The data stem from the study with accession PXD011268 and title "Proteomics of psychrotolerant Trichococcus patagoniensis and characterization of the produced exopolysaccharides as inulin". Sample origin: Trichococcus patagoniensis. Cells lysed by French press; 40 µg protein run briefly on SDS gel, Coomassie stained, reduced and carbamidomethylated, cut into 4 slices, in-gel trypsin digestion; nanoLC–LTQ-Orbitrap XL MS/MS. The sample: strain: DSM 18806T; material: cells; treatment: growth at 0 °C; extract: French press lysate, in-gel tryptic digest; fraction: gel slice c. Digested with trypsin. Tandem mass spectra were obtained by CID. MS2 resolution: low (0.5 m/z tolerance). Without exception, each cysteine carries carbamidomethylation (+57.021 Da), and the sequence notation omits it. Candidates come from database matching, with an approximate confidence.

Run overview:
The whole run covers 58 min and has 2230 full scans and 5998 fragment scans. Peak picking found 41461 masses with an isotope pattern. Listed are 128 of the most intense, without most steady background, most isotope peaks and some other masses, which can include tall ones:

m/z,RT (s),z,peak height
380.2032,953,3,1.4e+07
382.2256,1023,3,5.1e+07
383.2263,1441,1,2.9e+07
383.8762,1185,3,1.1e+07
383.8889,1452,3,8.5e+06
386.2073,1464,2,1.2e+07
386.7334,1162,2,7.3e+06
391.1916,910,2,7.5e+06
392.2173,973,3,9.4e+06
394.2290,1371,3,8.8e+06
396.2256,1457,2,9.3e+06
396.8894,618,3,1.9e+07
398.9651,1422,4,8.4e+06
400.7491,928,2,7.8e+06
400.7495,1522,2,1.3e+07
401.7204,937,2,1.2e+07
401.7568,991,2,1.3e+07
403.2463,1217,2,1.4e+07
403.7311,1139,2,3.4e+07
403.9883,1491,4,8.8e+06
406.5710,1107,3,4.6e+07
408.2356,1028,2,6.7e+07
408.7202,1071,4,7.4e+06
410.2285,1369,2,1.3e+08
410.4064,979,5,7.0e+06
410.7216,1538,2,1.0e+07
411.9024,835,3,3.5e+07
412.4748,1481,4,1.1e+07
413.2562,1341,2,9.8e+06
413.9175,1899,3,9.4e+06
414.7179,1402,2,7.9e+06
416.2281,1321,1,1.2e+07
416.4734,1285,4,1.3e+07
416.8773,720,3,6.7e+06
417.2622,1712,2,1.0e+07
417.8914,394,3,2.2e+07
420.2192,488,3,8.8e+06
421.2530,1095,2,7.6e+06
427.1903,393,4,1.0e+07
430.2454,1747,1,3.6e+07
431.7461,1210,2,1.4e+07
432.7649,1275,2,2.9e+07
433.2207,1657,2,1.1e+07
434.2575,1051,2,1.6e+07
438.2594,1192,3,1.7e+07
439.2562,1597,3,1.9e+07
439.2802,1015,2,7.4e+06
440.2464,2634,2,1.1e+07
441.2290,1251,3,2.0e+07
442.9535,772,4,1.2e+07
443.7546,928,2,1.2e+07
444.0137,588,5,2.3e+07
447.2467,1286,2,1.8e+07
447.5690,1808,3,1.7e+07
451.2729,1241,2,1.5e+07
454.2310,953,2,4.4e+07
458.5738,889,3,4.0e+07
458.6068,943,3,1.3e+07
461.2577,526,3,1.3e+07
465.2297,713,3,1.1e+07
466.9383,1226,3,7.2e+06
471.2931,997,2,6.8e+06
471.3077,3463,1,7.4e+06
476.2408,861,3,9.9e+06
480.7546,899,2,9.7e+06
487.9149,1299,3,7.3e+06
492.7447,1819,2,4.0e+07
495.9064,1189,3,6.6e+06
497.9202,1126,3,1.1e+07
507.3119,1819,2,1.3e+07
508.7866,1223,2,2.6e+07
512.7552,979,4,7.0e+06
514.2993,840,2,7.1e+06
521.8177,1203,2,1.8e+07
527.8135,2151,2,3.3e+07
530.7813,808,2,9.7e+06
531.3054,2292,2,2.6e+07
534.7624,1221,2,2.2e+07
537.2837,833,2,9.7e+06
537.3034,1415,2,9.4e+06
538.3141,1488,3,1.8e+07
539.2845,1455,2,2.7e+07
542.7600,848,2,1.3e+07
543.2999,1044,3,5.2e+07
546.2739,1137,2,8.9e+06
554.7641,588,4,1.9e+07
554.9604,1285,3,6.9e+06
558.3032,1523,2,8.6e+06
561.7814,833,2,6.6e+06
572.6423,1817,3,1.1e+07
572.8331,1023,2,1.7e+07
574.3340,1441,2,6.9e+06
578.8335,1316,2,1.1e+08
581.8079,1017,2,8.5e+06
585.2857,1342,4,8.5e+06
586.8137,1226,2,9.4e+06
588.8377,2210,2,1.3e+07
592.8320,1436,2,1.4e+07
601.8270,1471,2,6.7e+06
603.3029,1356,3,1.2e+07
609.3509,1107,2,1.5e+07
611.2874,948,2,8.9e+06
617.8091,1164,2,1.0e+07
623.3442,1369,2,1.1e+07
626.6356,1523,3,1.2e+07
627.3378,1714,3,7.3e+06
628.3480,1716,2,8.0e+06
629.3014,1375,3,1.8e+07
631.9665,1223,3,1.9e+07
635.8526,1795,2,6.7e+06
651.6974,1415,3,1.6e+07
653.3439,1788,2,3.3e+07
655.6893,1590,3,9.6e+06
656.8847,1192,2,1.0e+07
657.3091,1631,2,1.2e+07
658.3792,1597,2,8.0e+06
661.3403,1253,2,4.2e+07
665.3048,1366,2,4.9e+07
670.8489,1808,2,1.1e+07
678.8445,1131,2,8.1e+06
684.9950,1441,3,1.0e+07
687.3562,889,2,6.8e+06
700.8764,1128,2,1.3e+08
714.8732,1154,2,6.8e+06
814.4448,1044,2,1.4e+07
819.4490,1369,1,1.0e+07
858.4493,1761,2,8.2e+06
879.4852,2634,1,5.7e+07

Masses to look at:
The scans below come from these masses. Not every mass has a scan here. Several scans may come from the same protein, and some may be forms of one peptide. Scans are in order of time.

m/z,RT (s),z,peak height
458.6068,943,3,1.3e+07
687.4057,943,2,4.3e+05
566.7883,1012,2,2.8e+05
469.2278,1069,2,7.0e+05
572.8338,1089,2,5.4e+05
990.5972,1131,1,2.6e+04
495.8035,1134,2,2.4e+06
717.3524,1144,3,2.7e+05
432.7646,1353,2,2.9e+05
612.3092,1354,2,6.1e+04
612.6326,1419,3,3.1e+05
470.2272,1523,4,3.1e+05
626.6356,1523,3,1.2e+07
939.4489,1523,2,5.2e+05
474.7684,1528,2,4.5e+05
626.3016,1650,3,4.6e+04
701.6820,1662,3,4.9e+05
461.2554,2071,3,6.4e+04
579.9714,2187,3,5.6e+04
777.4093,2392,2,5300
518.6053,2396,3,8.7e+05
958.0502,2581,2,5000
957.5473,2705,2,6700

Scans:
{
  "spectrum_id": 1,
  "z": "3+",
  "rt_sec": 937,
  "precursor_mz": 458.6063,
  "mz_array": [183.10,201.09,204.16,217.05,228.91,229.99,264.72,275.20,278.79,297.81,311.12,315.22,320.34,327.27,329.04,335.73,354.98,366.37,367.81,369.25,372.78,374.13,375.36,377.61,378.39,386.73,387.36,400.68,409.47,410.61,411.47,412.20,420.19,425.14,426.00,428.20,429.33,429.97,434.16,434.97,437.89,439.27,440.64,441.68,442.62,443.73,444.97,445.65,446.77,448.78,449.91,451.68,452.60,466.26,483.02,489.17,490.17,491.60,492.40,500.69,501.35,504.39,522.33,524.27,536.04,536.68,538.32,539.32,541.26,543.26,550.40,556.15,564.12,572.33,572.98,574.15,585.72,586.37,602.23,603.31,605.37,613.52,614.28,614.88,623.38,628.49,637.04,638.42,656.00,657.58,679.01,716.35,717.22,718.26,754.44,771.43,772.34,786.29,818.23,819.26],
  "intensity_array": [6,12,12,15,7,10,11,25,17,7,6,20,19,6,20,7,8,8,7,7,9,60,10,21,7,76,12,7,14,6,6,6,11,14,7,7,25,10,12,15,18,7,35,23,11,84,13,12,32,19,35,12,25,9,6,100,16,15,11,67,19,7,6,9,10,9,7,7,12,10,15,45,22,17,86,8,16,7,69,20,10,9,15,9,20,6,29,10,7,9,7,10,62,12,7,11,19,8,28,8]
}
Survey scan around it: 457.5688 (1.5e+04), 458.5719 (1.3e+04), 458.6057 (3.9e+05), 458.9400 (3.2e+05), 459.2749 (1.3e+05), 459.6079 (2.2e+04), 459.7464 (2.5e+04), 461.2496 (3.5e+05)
Interpretation: TKKVVTDLDVAGK (confidence 99%)
Source protein: Phosphoglycerate kinase (pgk, A0A2T5IN96)
Interpreted peaks: 204.16 y2, 229.99 b2, 275.20 y3, 278.79 b5++, 329.04 b6++, 374.13 y4, 386.73 b7++, 439.27 b4-H2O, 443.73 b8++, 489.17 y5, 490.17 y5 iso1, 500.69 b9++, 538.32 b5-H2O, 539.32 b5-NH3, 550.40 b10++, 556.15 b5, 572.98 y11++, 585.72 b11++, 602.23 y6, 603.31 y6 iso1, 614.28 b12++, 637.04 y12++, 717.22 y7, 718.26 y7 iso1, 772.34 b7, 818.23 y8, 819.26 y8 iso1

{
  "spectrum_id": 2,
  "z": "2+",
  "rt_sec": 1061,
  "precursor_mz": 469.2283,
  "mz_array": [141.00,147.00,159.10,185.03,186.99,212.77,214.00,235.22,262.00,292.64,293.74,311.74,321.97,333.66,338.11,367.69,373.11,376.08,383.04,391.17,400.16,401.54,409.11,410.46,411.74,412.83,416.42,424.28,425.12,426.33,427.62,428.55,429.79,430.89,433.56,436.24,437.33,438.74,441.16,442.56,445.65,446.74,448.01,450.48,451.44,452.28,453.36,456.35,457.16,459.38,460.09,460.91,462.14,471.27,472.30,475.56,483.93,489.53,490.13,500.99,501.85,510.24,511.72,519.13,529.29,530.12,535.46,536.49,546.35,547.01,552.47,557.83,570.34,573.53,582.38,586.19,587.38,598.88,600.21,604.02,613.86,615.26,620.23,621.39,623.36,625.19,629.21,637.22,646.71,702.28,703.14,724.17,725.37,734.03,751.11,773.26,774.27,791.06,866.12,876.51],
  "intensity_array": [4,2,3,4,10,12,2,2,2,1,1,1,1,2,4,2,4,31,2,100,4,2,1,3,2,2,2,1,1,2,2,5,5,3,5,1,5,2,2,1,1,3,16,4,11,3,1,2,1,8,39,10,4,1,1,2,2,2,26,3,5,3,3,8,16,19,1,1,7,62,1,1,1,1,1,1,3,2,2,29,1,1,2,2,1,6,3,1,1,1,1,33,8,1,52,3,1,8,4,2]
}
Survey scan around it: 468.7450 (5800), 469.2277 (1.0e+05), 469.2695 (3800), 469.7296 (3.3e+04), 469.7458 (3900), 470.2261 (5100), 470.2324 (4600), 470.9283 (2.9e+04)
Interpretation: ADFNVPM[Oxidation]K (confidence 99%)
Source protein: Phosphoglycerate kinase (pgk, A0A2T5IN96)
Interpreted peaks: 186.99 b2, 376.08 y6++, 391.17 y3, 433.56 y7++, 448.01 b4, 460.09 precursor-H2O++, 490.13 y4, 530.12 b5-NH3, 547.01 b5, 604.02 y5, 751.11 y6, 773.26 b7-H2O, 774.27 b7-H2O iso1, 791.06 b7, 866.12 y7

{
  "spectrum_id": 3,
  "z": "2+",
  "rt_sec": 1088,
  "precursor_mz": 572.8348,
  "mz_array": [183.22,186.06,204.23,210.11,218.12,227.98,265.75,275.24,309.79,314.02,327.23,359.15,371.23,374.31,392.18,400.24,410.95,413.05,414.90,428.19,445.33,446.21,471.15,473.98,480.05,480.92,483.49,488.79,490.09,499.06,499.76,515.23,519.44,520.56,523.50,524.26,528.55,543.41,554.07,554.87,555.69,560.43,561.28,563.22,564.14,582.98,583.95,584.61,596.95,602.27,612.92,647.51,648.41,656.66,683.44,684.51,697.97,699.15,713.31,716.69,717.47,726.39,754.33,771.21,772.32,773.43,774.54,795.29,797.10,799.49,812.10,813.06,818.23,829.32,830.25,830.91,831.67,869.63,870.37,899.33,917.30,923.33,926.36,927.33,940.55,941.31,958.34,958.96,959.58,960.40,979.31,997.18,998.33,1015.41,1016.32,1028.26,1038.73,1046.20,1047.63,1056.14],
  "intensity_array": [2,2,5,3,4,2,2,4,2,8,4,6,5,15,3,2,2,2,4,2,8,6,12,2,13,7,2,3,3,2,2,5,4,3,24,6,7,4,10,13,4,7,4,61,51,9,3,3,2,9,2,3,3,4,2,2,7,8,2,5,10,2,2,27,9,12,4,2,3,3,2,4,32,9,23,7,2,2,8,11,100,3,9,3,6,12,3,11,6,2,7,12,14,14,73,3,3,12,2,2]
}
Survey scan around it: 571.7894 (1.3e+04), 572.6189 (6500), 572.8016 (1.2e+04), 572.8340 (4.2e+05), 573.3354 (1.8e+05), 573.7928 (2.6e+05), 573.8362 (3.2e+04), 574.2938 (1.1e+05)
Interpretation: KVVTDLDVAGK (confidence 99%)
Source protein: Phosphoglycerate kinase (pgk, A0A2T5IN96)
Interpreted peaks: 227.98 b2, 428.19 b4, 471.15 b9++ or y5-H2O, 602.27 y6, 699.15 y7-H2O, 771.21 b7, 772.32 b7 iso1, 818.23 y8, 870.37 b8, 899.33 y9-H2O, 917.30 y9, 923.33 b9-H2O, 941.31 b9, 998.33 b10, 1016.32 y10

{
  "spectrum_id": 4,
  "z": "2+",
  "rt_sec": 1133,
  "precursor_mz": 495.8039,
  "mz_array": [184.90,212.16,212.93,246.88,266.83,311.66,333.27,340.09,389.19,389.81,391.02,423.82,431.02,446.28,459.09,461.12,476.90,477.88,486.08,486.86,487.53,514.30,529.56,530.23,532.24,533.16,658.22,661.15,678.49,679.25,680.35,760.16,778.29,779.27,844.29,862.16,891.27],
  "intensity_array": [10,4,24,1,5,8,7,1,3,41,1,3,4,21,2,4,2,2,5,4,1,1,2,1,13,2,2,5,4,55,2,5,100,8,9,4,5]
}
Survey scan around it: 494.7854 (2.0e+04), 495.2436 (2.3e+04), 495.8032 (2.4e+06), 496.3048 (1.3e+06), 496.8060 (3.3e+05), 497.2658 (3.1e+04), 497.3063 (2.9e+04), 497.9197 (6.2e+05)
Interpretation: VLVFAKGEK (confidence 99%)
Source protein: Large ribosomal subunit protein uL1 (rplA, A0A2T5IJB3)
Interpreted peaks: 184.90 a2, 212.93 b2, 333.27 y3, 389.81 y7++, 446.28 y8++, 461.12 y4, 530.23 b5, 532.24 y5, 533.16 y5 iso1, 661.15 y6-H2O, 679.25 y6, 680.35 y6 iso1, 760.16 y7-H2O, 778.29 y7, 779.27 y7 iso1, 844.29 b8, 891.27 y8

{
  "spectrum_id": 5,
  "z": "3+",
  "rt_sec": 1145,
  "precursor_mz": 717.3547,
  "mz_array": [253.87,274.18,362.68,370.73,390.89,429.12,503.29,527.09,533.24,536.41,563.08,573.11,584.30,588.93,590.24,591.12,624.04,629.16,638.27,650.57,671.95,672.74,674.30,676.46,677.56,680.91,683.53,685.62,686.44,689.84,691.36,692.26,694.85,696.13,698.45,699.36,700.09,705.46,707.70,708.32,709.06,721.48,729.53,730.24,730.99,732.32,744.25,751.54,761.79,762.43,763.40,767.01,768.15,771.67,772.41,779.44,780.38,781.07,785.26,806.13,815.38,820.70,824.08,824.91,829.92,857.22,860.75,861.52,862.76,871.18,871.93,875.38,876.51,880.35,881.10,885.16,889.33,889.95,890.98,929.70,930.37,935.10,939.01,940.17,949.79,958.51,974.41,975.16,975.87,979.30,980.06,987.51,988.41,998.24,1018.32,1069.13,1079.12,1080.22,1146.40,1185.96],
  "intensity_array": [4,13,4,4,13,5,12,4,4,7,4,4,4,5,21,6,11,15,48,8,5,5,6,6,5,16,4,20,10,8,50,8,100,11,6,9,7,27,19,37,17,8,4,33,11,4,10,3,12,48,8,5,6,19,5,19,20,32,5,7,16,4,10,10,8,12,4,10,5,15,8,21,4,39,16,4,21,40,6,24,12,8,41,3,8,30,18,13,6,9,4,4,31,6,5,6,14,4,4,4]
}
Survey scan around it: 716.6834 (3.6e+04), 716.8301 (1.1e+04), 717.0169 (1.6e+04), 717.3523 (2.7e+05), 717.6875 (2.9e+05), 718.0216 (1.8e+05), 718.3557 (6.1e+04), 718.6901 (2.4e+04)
Interpretation: SM[Oxidation]GVTAEKDSGPVLATSNDVR (confidence 99%)
Source protein: Exopolysaccharide biosynthesis polyprenyl glycosylphosphotransferase (C8U37_106172, A0A2T5IMJ7)
Interpreted peaks: 274.18 y2, 503.29 y4, 536.41 y10++, 563.08 b6, 588.93 b12++, 590.24 y5, 591.12 y5 iso1, 638.27 b13++, 691.36 y6, 694.85 b14++, 730.24 b15++ or y14++, 744.25 y7-H2O, 762.43 y7, 763.40 y7 iso1, 781.07 b16++, 815.38 b17-H2O++, 829.92 y16++, 875.38 y8, 876.51 y8 iso1, 880.35 y17++, 939.01 b19++, 958.51 y19++, 974.41 y9, 988.41 b20++

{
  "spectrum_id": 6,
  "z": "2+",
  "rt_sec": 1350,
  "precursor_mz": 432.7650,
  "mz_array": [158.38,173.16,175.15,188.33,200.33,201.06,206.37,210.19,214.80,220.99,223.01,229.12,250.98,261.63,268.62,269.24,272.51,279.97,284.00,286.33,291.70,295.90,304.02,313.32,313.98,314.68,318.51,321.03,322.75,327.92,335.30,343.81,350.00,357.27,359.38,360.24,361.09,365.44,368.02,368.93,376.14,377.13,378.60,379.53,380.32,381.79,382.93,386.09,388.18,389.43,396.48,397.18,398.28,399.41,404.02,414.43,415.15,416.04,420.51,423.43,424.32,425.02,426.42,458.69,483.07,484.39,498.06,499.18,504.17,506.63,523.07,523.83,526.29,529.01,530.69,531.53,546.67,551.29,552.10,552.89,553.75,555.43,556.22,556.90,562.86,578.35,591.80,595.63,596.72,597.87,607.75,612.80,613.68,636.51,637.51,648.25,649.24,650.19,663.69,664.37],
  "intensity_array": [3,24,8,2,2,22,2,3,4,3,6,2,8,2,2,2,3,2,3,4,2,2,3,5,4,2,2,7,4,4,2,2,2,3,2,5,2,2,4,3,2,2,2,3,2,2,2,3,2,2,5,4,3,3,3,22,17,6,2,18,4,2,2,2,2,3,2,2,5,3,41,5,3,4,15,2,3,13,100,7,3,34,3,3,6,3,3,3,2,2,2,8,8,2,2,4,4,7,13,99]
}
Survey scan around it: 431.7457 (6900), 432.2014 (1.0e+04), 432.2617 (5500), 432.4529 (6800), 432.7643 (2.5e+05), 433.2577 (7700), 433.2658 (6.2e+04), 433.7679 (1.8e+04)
Interpretation: unidentified

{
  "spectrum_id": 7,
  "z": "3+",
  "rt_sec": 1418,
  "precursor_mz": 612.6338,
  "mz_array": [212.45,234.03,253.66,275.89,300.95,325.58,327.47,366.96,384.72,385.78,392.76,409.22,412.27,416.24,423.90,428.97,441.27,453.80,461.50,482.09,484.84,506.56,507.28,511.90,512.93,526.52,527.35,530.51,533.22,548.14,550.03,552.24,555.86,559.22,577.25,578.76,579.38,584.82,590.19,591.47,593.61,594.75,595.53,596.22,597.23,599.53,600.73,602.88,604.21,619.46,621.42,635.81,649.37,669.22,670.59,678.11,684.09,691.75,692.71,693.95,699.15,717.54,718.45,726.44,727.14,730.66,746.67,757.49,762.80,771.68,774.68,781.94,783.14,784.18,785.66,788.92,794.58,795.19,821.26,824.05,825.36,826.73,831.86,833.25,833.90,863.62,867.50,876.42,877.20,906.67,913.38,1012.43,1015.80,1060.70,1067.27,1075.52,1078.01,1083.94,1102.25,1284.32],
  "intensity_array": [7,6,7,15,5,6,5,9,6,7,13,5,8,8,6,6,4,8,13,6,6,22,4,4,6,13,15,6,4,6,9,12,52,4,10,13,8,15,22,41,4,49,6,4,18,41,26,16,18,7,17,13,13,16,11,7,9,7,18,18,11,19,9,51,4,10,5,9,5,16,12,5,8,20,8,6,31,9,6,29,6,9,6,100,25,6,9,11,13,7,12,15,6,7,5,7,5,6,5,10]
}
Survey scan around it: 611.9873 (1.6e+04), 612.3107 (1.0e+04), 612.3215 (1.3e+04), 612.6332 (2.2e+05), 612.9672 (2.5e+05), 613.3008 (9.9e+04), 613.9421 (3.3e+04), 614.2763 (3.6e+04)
Interpretation: GITINTSHVEYS[Formyl]TETR (confidence 80%); alternatively GITINTSHVEYST[Formyl]ETR (confidence 5%); alternatively anything else (confidence 15%)
Source protein: Elongation factor Tu (tuf, A0A2T5IP87)
Interpreted peaks, taking the likeliest candidate: 253.66 y4++, 392.76 y6++, 555.86 y14+++, 599.53 b11-H2O++, 604.21 y5-NH3, 621.42 y5, 669.22 y11++ or b7-H2O, 726.44 y12++, 783.14 y13++, 784.18 y6, 833.25 y14++, 913.38 y7, 1012.43 y8

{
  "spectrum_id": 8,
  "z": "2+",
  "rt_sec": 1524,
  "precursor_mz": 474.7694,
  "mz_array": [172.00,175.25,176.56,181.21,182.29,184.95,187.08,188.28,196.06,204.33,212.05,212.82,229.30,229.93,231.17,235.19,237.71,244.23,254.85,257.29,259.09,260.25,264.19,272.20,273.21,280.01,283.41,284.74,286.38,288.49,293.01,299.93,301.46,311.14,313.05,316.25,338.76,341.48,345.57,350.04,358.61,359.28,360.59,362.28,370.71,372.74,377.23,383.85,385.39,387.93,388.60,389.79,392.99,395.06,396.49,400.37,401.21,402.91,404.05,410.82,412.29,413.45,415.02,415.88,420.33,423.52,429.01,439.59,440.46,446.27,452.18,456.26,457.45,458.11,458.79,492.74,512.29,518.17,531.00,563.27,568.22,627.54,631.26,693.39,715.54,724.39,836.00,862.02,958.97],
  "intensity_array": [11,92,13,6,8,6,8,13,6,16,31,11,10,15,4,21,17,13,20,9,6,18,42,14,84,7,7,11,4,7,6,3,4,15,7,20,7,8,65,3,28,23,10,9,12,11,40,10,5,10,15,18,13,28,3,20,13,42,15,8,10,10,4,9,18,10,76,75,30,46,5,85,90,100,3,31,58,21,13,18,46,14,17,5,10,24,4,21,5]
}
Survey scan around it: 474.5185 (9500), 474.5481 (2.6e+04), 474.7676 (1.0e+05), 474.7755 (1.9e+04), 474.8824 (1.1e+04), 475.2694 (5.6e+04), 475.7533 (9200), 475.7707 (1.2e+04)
Interpretation: no peptide assigned

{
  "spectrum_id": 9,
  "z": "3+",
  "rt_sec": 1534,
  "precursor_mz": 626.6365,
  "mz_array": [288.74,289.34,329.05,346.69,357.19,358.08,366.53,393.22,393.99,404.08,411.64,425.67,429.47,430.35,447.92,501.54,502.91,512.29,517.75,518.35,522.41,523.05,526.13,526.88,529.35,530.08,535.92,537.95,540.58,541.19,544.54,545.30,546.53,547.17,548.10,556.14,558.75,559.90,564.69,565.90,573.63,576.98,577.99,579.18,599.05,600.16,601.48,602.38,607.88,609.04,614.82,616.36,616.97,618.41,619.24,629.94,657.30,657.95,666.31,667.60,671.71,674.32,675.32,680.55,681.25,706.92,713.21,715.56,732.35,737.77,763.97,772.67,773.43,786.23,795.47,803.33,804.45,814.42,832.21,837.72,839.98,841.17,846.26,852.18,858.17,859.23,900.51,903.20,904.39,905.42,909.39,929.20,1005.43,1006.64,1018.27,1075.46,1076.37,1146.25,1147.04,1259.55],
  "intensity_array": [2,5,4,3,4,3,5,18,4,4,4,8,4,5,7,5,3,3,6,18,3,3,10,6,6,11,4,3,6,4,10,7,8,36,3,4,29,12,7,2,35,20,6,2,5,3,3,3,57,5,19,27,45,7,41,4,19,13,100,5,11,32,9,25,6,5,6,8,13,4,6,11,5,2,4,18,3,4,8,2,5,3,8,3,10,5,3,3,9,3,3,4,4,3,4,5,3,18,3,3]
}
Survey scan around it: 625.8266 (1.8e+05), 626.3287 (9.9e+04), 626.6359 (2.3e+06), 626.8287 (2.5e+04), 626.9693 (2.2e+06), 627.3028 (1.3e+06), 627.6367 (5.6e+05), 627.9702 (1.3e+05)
Interpretation: ADFNVPMKDGAITNDNR (confidence 99%)
Source protein: Phosphoglycerate kinase (pgk, A0A2T5IN96)
Interpreted peaks: 404.08 y3, 518.35 y4, 547.17 b5, 548.10 b5 iso1, 573.63 b11++, 619.24 y5, 657.30 y12-H2O++, 666.31 y12++, 671.71 b13-H2O++, 732.35 y6, 737.77 b14++, 772.67 y14++, 803.33 y7, 804.45 y7 iso1, 846.26 y15++, 904.39 y16++, 1075.46 b10, 1076.37 b10 iso1, 1259.55 b12

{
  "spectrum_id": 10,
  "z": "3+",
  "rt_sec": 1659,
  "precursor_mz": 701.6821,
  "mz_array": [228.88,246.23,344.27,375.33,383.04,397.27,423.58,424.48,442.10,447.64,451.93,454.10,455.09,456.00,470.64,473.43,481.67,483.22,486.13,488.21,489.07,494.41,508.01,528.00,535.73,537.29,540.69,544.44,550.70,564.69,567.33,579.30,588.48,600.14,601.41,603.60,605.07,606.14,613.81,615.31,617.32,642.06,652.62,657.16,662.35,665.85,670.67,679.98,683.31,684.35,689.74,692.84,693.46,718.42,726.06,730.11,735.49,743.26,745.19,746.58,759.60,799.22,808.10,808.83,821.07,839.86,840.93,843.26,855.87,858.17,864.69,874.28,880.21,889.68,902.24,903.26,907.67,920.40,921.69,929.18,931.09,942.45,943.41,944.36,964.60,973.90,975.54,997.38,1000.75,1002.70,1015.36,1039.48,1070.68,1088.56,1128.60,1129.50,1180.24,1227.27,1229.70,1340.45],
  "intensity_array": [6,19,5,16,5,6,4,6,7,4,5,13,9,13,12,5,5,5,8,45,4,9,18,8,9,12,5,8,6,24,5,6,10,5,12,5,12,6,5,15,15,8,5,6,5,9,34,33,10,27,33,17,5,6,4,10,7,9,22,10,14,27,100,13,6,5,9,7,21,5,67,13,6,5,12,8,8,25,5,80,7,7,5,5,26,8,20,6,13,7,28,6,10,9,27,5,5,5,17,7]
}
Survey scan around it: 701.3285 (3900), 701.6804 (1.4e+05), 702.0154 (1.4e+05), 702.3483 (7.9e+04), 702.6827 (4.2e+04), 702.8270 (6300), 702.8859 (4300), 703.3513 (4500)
Interpretation: GVDESEREILTEQEIEAR (confidence 99%)
Source protein: Exopolysaccharide biosynthesis polyprenyl glycosylphosphotransferase (C8U37_106172, A0A2T5IMJ7)
Interpreted peaks: 246.23 y2, 375.33 y3, 488.21 b5 or y4, 564.69 b10++, 601.41 y10++, 615.31 b11++, 617.32 y5 or b6, 665.85 y11++, 679.98 b12++, 808.10 b14++ or y13++, 864.69 b15++, 907.67 y15-H2O++, 929.18 b16++, 975.54 y8, 1088.56 y9, 1128.60 b10, 1129.50 b10 iso1, 1229.70 b11

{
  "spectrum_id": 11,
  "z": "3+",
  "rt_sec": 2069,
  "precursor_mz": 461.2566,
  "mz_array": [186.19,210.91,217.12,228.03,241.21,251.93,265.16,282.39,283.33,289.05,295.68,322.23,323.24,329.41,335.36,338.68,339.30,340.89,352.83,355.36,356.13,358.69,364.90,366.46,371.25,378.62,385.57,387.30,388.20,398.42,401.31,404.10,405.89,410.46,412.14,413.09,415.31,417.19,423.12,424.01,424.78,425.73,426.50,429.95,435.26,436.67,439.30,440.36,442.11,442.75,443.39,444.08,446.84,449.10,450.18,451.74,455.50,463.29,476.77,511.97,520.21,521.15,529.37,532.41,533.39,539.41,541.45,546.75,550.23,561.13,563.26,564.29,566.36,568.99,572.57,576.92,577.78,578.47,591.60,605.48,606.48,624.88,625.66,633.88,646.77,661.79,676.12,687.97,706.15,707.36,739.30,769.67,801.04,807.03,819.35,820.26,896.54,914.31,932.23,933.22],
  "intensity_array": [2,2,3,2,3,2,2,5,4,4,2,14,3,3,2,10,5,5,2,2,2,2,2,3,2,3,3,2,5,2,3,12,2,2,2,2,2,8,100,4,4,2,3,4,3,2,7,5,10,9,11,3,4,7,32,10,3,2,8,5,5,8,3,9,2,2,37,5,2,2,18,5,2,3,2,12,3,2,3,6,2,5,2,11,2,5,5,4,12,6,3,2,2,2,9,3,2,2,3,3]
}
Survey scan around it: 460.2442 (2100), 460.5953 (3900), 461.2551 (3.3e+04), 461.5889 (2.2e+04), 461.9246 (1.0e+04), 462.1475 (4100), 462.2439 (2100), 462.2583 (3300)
Interpretation: DGKEFEILKFR (confidence 99%)
Source protein: Exopolysaccharide biosynthesis polyprenyl glycosylphosphotransferase (C8U37_106172, A0A2T5IMJ7)
Interpreted peaks: 322.23 y2, 338.68 y5++, 404.10 y9+++, 423.12 y10+++, 450.18 y3, 532.41 y8-H2O++, 541.45 y8++, 563.26 y4, 564.29 y4 iso1, 633.88 y10++, 706.15 b6, 819.35 b7, 820.26 b7 iso1

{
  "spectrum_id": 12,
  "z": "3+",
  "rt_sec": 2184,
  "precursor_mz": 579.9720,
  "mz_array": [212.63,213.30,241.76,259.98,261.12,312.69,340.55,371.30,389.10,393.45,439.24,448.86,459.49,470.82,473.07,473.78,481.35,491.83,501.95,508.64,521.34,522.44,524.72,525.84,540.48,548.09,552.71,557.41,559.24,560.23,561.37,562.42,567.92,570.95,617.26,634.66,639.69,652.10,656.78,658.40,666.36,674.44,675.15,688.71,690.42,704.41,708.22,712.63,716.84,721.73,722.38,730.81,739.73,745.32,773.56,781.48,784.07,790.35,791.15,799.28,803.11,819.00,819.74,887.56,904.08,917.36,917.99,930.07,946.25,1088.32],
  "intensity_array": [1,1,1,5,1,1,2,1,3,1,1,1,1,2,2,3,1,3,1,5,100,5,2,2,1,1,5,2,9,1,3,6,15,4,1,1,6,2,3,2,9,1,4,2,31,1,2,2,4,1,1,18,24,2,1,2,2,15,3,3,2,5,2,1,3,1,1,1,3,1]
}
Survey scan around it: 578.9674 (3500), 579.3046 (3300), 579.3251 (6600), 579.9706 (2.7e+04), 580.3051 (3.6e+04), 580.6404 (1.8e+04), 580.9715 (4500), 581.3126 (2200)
Interpretation: TGTVTM[Oxidation]DVTKAIDEIK (confidence 99%)
Source protein: Large ribosomal subunit protein uL1 (rplA, A0A2T5IJB3)
Interpreted peaks: 389.10 y3, 521.34 y14-H2O+++, 561.37 b11++, 639.69 y11++, 666.36 b13-H2O++, 690.42 y12++, 730.81 b14-H2O++ or y13-H2O++, 739.73 b14++ or y13++, 790.35 y14++, 819.00 y15++

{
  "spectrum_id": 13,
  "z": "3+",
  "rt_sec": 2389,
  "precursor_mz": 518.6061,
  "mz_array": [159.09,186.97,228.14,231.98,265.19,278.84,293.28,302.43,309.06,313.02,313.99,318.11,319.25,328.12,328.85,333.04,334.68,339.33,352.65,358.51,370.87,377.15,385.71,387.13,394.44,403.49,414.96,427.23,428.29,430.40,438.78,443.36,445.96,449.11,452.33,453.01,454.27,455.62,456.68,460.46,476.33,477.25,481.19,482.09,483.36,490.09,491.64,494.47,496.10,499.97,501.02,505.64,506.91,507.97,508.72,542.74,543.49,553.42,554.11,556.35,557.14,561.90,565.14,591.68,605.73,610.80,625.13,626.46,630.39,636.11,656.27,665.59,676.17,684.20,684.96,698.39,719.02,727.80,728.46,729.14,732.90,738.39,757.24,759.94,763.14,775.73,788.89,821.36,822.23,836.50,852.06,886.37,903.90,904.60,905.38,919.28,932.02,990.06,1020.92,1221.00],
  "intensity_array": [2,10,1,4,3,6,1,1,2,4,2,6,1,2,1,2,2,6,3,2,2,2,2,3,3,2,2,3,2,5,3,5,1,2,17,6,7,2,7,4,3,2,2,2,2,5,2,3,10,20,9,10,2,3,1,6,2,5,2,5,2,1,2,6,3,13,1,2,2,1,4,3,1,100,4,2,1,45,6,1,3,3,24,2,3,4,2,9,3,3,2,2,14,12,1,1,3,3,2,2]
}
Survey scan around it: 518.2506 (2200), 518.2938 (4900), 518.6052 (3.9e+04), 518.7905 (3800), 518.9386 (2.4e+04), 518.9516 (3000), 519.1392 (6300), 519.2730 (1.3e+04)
Interpretation: VSFDDAKLLENFR (confidence 99%)
Source protein: Large ribosomal subunit protein uL1 (rplA, A0A2T5IJB3)
Interpreted peaks: 186.97 b2, 318.11 b6++, 438.78 b8++, 449.11 b4, 460.46 y7++, 496.10 y8++, 553.42 y9++, 610.80 y10++, 684.20 y11++, 727.80 y12++

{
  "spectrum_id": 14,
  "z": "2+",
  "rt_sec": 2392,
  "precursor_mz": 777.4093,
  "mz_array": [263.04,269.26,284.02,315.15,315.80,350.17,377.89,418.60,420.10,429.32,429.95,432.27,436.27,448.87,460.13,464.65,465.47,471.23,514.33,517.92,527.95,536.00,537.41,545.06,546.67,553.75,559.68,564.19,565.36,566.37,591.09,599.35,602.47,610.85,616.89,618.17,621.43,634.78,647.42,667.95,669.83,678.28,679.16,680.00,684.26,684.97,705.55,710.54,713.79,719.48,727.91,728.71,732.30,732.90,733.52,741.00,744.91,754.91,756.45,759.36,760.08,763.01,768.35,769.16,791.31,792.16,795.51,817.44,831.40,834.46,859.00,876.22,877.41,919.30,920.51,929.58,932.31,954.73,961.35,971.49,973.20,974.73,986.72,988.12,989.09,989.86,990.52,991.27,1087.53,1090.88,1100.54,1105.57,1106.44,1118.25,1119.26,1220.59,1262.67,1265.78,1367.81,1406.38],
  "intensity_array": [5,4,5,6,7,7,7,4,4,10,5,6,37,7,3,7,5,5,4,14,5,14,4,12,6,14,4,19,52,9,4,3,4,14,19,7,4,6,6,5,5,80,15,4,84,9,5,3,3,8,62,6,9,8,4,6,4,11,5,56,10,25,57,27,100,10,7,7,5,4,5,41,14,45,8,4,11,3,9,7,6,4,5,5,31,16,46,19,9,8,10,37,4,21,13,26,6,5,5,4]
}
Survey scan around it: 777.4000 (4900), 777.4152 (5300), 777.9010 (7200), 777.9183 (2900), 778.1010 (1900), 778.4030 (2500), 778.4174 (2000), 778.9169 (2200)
The same neutral mass as scan 13, at another charge and at about the same time. Shared peaks include scan 13's y9++, y10++, y11++ and y12++.
Interpretation: VSFDDAKLLENFR (confidence 99%)
Source protein: Large ribosomal subunit protein uL1 (rplA, A0A2T5IJB3)
Interpreted peaks: 436.27 y3, 553.75 y9++, 564.19 b5, 565.36 y4, 566.37 y4 iso1, 610.85 y10++, 616.89 b11++, 678.28 y5, 679.16 y5 iso1, 684.26 y11++, 727.91 y12++, 768.35 precursor-H2O++, 791.31 y6, 792.16 y6 iso1, 876.22 b8, 877.41 b8 iso1, 919.30 y7, 971.49 b9-H2O, 990.52 y8, 1087.53 y9-H2O, 1100.54 b10-H2O, 1105.57 y9, 1106.44 y9 iso1, 1220.59 y10

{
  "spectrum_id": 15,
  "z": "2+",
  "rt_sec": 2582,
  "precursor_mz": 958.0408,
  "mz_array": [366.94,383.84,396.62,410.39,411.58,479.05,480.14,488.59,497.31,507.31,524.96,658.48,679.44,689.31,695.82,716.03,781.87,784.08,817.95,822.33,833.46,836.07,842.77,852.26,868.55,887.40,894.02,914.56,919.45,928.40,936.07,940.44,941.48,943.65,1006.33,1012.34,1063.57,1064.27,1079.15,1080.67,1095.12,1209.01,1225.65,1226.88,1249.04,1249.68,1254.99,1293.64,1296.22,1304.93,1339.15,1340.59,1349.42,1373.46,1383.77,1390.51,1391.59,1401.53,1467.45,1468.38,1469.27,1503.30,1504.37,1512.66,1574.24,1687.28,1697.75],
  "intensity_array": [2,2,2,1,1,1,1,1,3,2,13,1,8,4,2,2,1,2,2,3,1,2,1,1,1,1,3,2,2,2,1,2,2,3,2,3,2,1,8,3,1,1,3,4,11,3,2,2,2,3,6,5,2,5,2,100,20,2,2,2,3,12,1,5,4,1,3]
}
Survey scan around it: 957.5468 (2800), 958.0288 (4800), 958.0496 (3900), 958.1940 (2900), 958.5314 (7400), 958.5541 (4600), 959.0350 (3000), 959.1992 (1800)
Interpretation: IVQALPTINYLIENN[Deamidated]AK (confidence 35%); alternatively IVQALPTINYLIEN[Deamidated]NAK (confidence 25%); alternatively anything else (confidence 40%)
Source protein: Phosphoglycerate kinase (pgk, A0A2T5IN96), if the peptide is right
Interpreted peaks, taking the likeliest candidate: 497.31 a5, 524.96 b5, 689.31 y6, 695.82 y12++, 1293.64 y11, 1373.46 y12-NH3, 1390.51 y12, 1391.59 y12 iso1, 1697.75 b15

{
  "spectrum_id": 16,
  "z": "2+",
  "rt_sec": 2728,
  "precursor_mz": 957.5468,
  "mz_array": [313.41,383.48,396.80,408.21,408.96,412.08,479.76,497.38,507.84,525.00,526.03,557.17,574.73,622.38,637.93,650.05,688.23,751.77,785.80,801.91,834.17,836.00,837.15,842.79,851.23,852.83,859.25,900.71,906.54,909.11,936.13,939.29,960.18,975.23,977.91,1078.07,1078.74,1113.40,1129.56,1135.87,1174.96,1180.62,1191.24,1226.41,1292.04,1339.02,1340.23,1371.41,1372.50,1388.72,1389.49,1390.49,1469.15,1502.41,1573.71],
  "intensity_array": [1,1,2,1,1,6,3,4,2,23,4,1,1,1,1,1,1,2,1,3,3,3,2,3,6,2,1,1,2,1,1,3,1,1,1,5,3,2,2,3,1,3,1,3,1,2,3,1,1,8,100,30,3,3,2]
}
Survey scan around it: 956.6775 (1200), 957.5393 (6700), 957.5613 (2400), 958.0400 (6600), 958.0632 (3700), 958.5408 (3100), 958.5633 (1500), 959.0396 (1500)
Interpretation: IVQALPTINYLIENNAK (confidence 99%)
Source protein: Phosphoglycerate kinase (pgk, A0A2T5IN96)
Interpreted peaks: 412.08 b4, 497.38 a5, 525.00 b5, 526.03 b5 iso1, 851.23 y15++, 1226.41 b11, 1389.49 y12, 1390.49 y12 iso1, 1573.71 y14

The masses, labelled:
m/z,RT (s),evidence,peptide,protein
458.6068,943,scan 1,TKKVVTDLDVAGK,pgk
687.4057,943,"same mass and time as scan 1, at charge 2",TKKVVTDLDVAGK,pgk
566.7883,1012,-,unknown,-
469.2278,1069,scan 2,ADFNVPM[Oxidation]K,pgk
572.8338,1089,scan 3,KVVTDLDVAGK,pgk
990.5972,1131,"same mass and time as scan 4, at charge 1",VLVFAKGEK,rplA
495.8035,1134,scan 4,VLVFAKGEK,rplA
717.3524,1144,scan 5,SM[Oxidation]GVTAEKDSGPVLATSNDVR,Exopolysaccharide biosynthesis polyprenyl glycosylphosphotransferase (A0A2T5IMJ7)
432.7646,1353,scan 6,unknown,-
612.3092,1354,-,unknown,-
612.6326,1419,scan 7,GITINTSHVEYS[Formyl]TETR (site uncertain),tuf
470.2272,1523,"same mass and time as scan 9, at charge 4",ADFNVPMKDGAITNDNR,pgk
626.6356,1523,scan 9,ADFNVPMKDGAITNDNR,pgk
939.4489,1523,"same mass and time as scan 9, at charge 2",ADFNVPMKDGAITNDNR,pgk
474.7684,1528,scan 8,unknown,-
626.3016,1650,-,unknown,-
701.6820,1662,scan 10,GVDESEREILTEQEIEAR,Exopolysaccharide biosynthesis polyprenyl glycosylphosphotransferase (A0A2T5IMJ7)
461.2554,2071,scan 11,DGKEFEILKFR,Exopolysaccharide biosynthesis polyprenyl glycosylphosphotransferase (A0A2T5IMJ7)
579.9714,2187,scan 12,TGTVTM[Oxidation]DVTKAIDEIK,rplA
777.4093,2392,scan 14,VSFDDAKLLENFR,rplA
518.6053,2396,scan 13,VSFDDAKLLENFR,rplA
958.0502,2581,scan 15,IVQALPTINYLIENN[Deamidated]AK (only a guess),"pgk, if the peptide is right"
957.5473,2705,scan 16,IVQALPTINYLIENNAK,pgk

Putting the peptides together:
- Scans 1, 2, 3, 9 and 16: 5 peptides of Phosphoglycerate kinase (pgk, A0A2T5IN96). These scans cover residues 2-14 and 20-53 of its 396 residues. Scan 15 may belong here too.
- Scans 4, 12, 13 and 14: 3 peptides of Large ribosomal subunit protein uL1 (rplA, A0A2T5IJB3). These scans cover residues 75-83, 142-157 and 178-190 of its 229 residues.
- Scans 5, 10 and 11: 3 peptides of Exopolysaccharide biosynthesis polyprenyl glycosylphosphotransferase (C8U37_106172, A0A2T5IMJ7). These scans cover residues 298-329 and 441-458 of its 464 residues.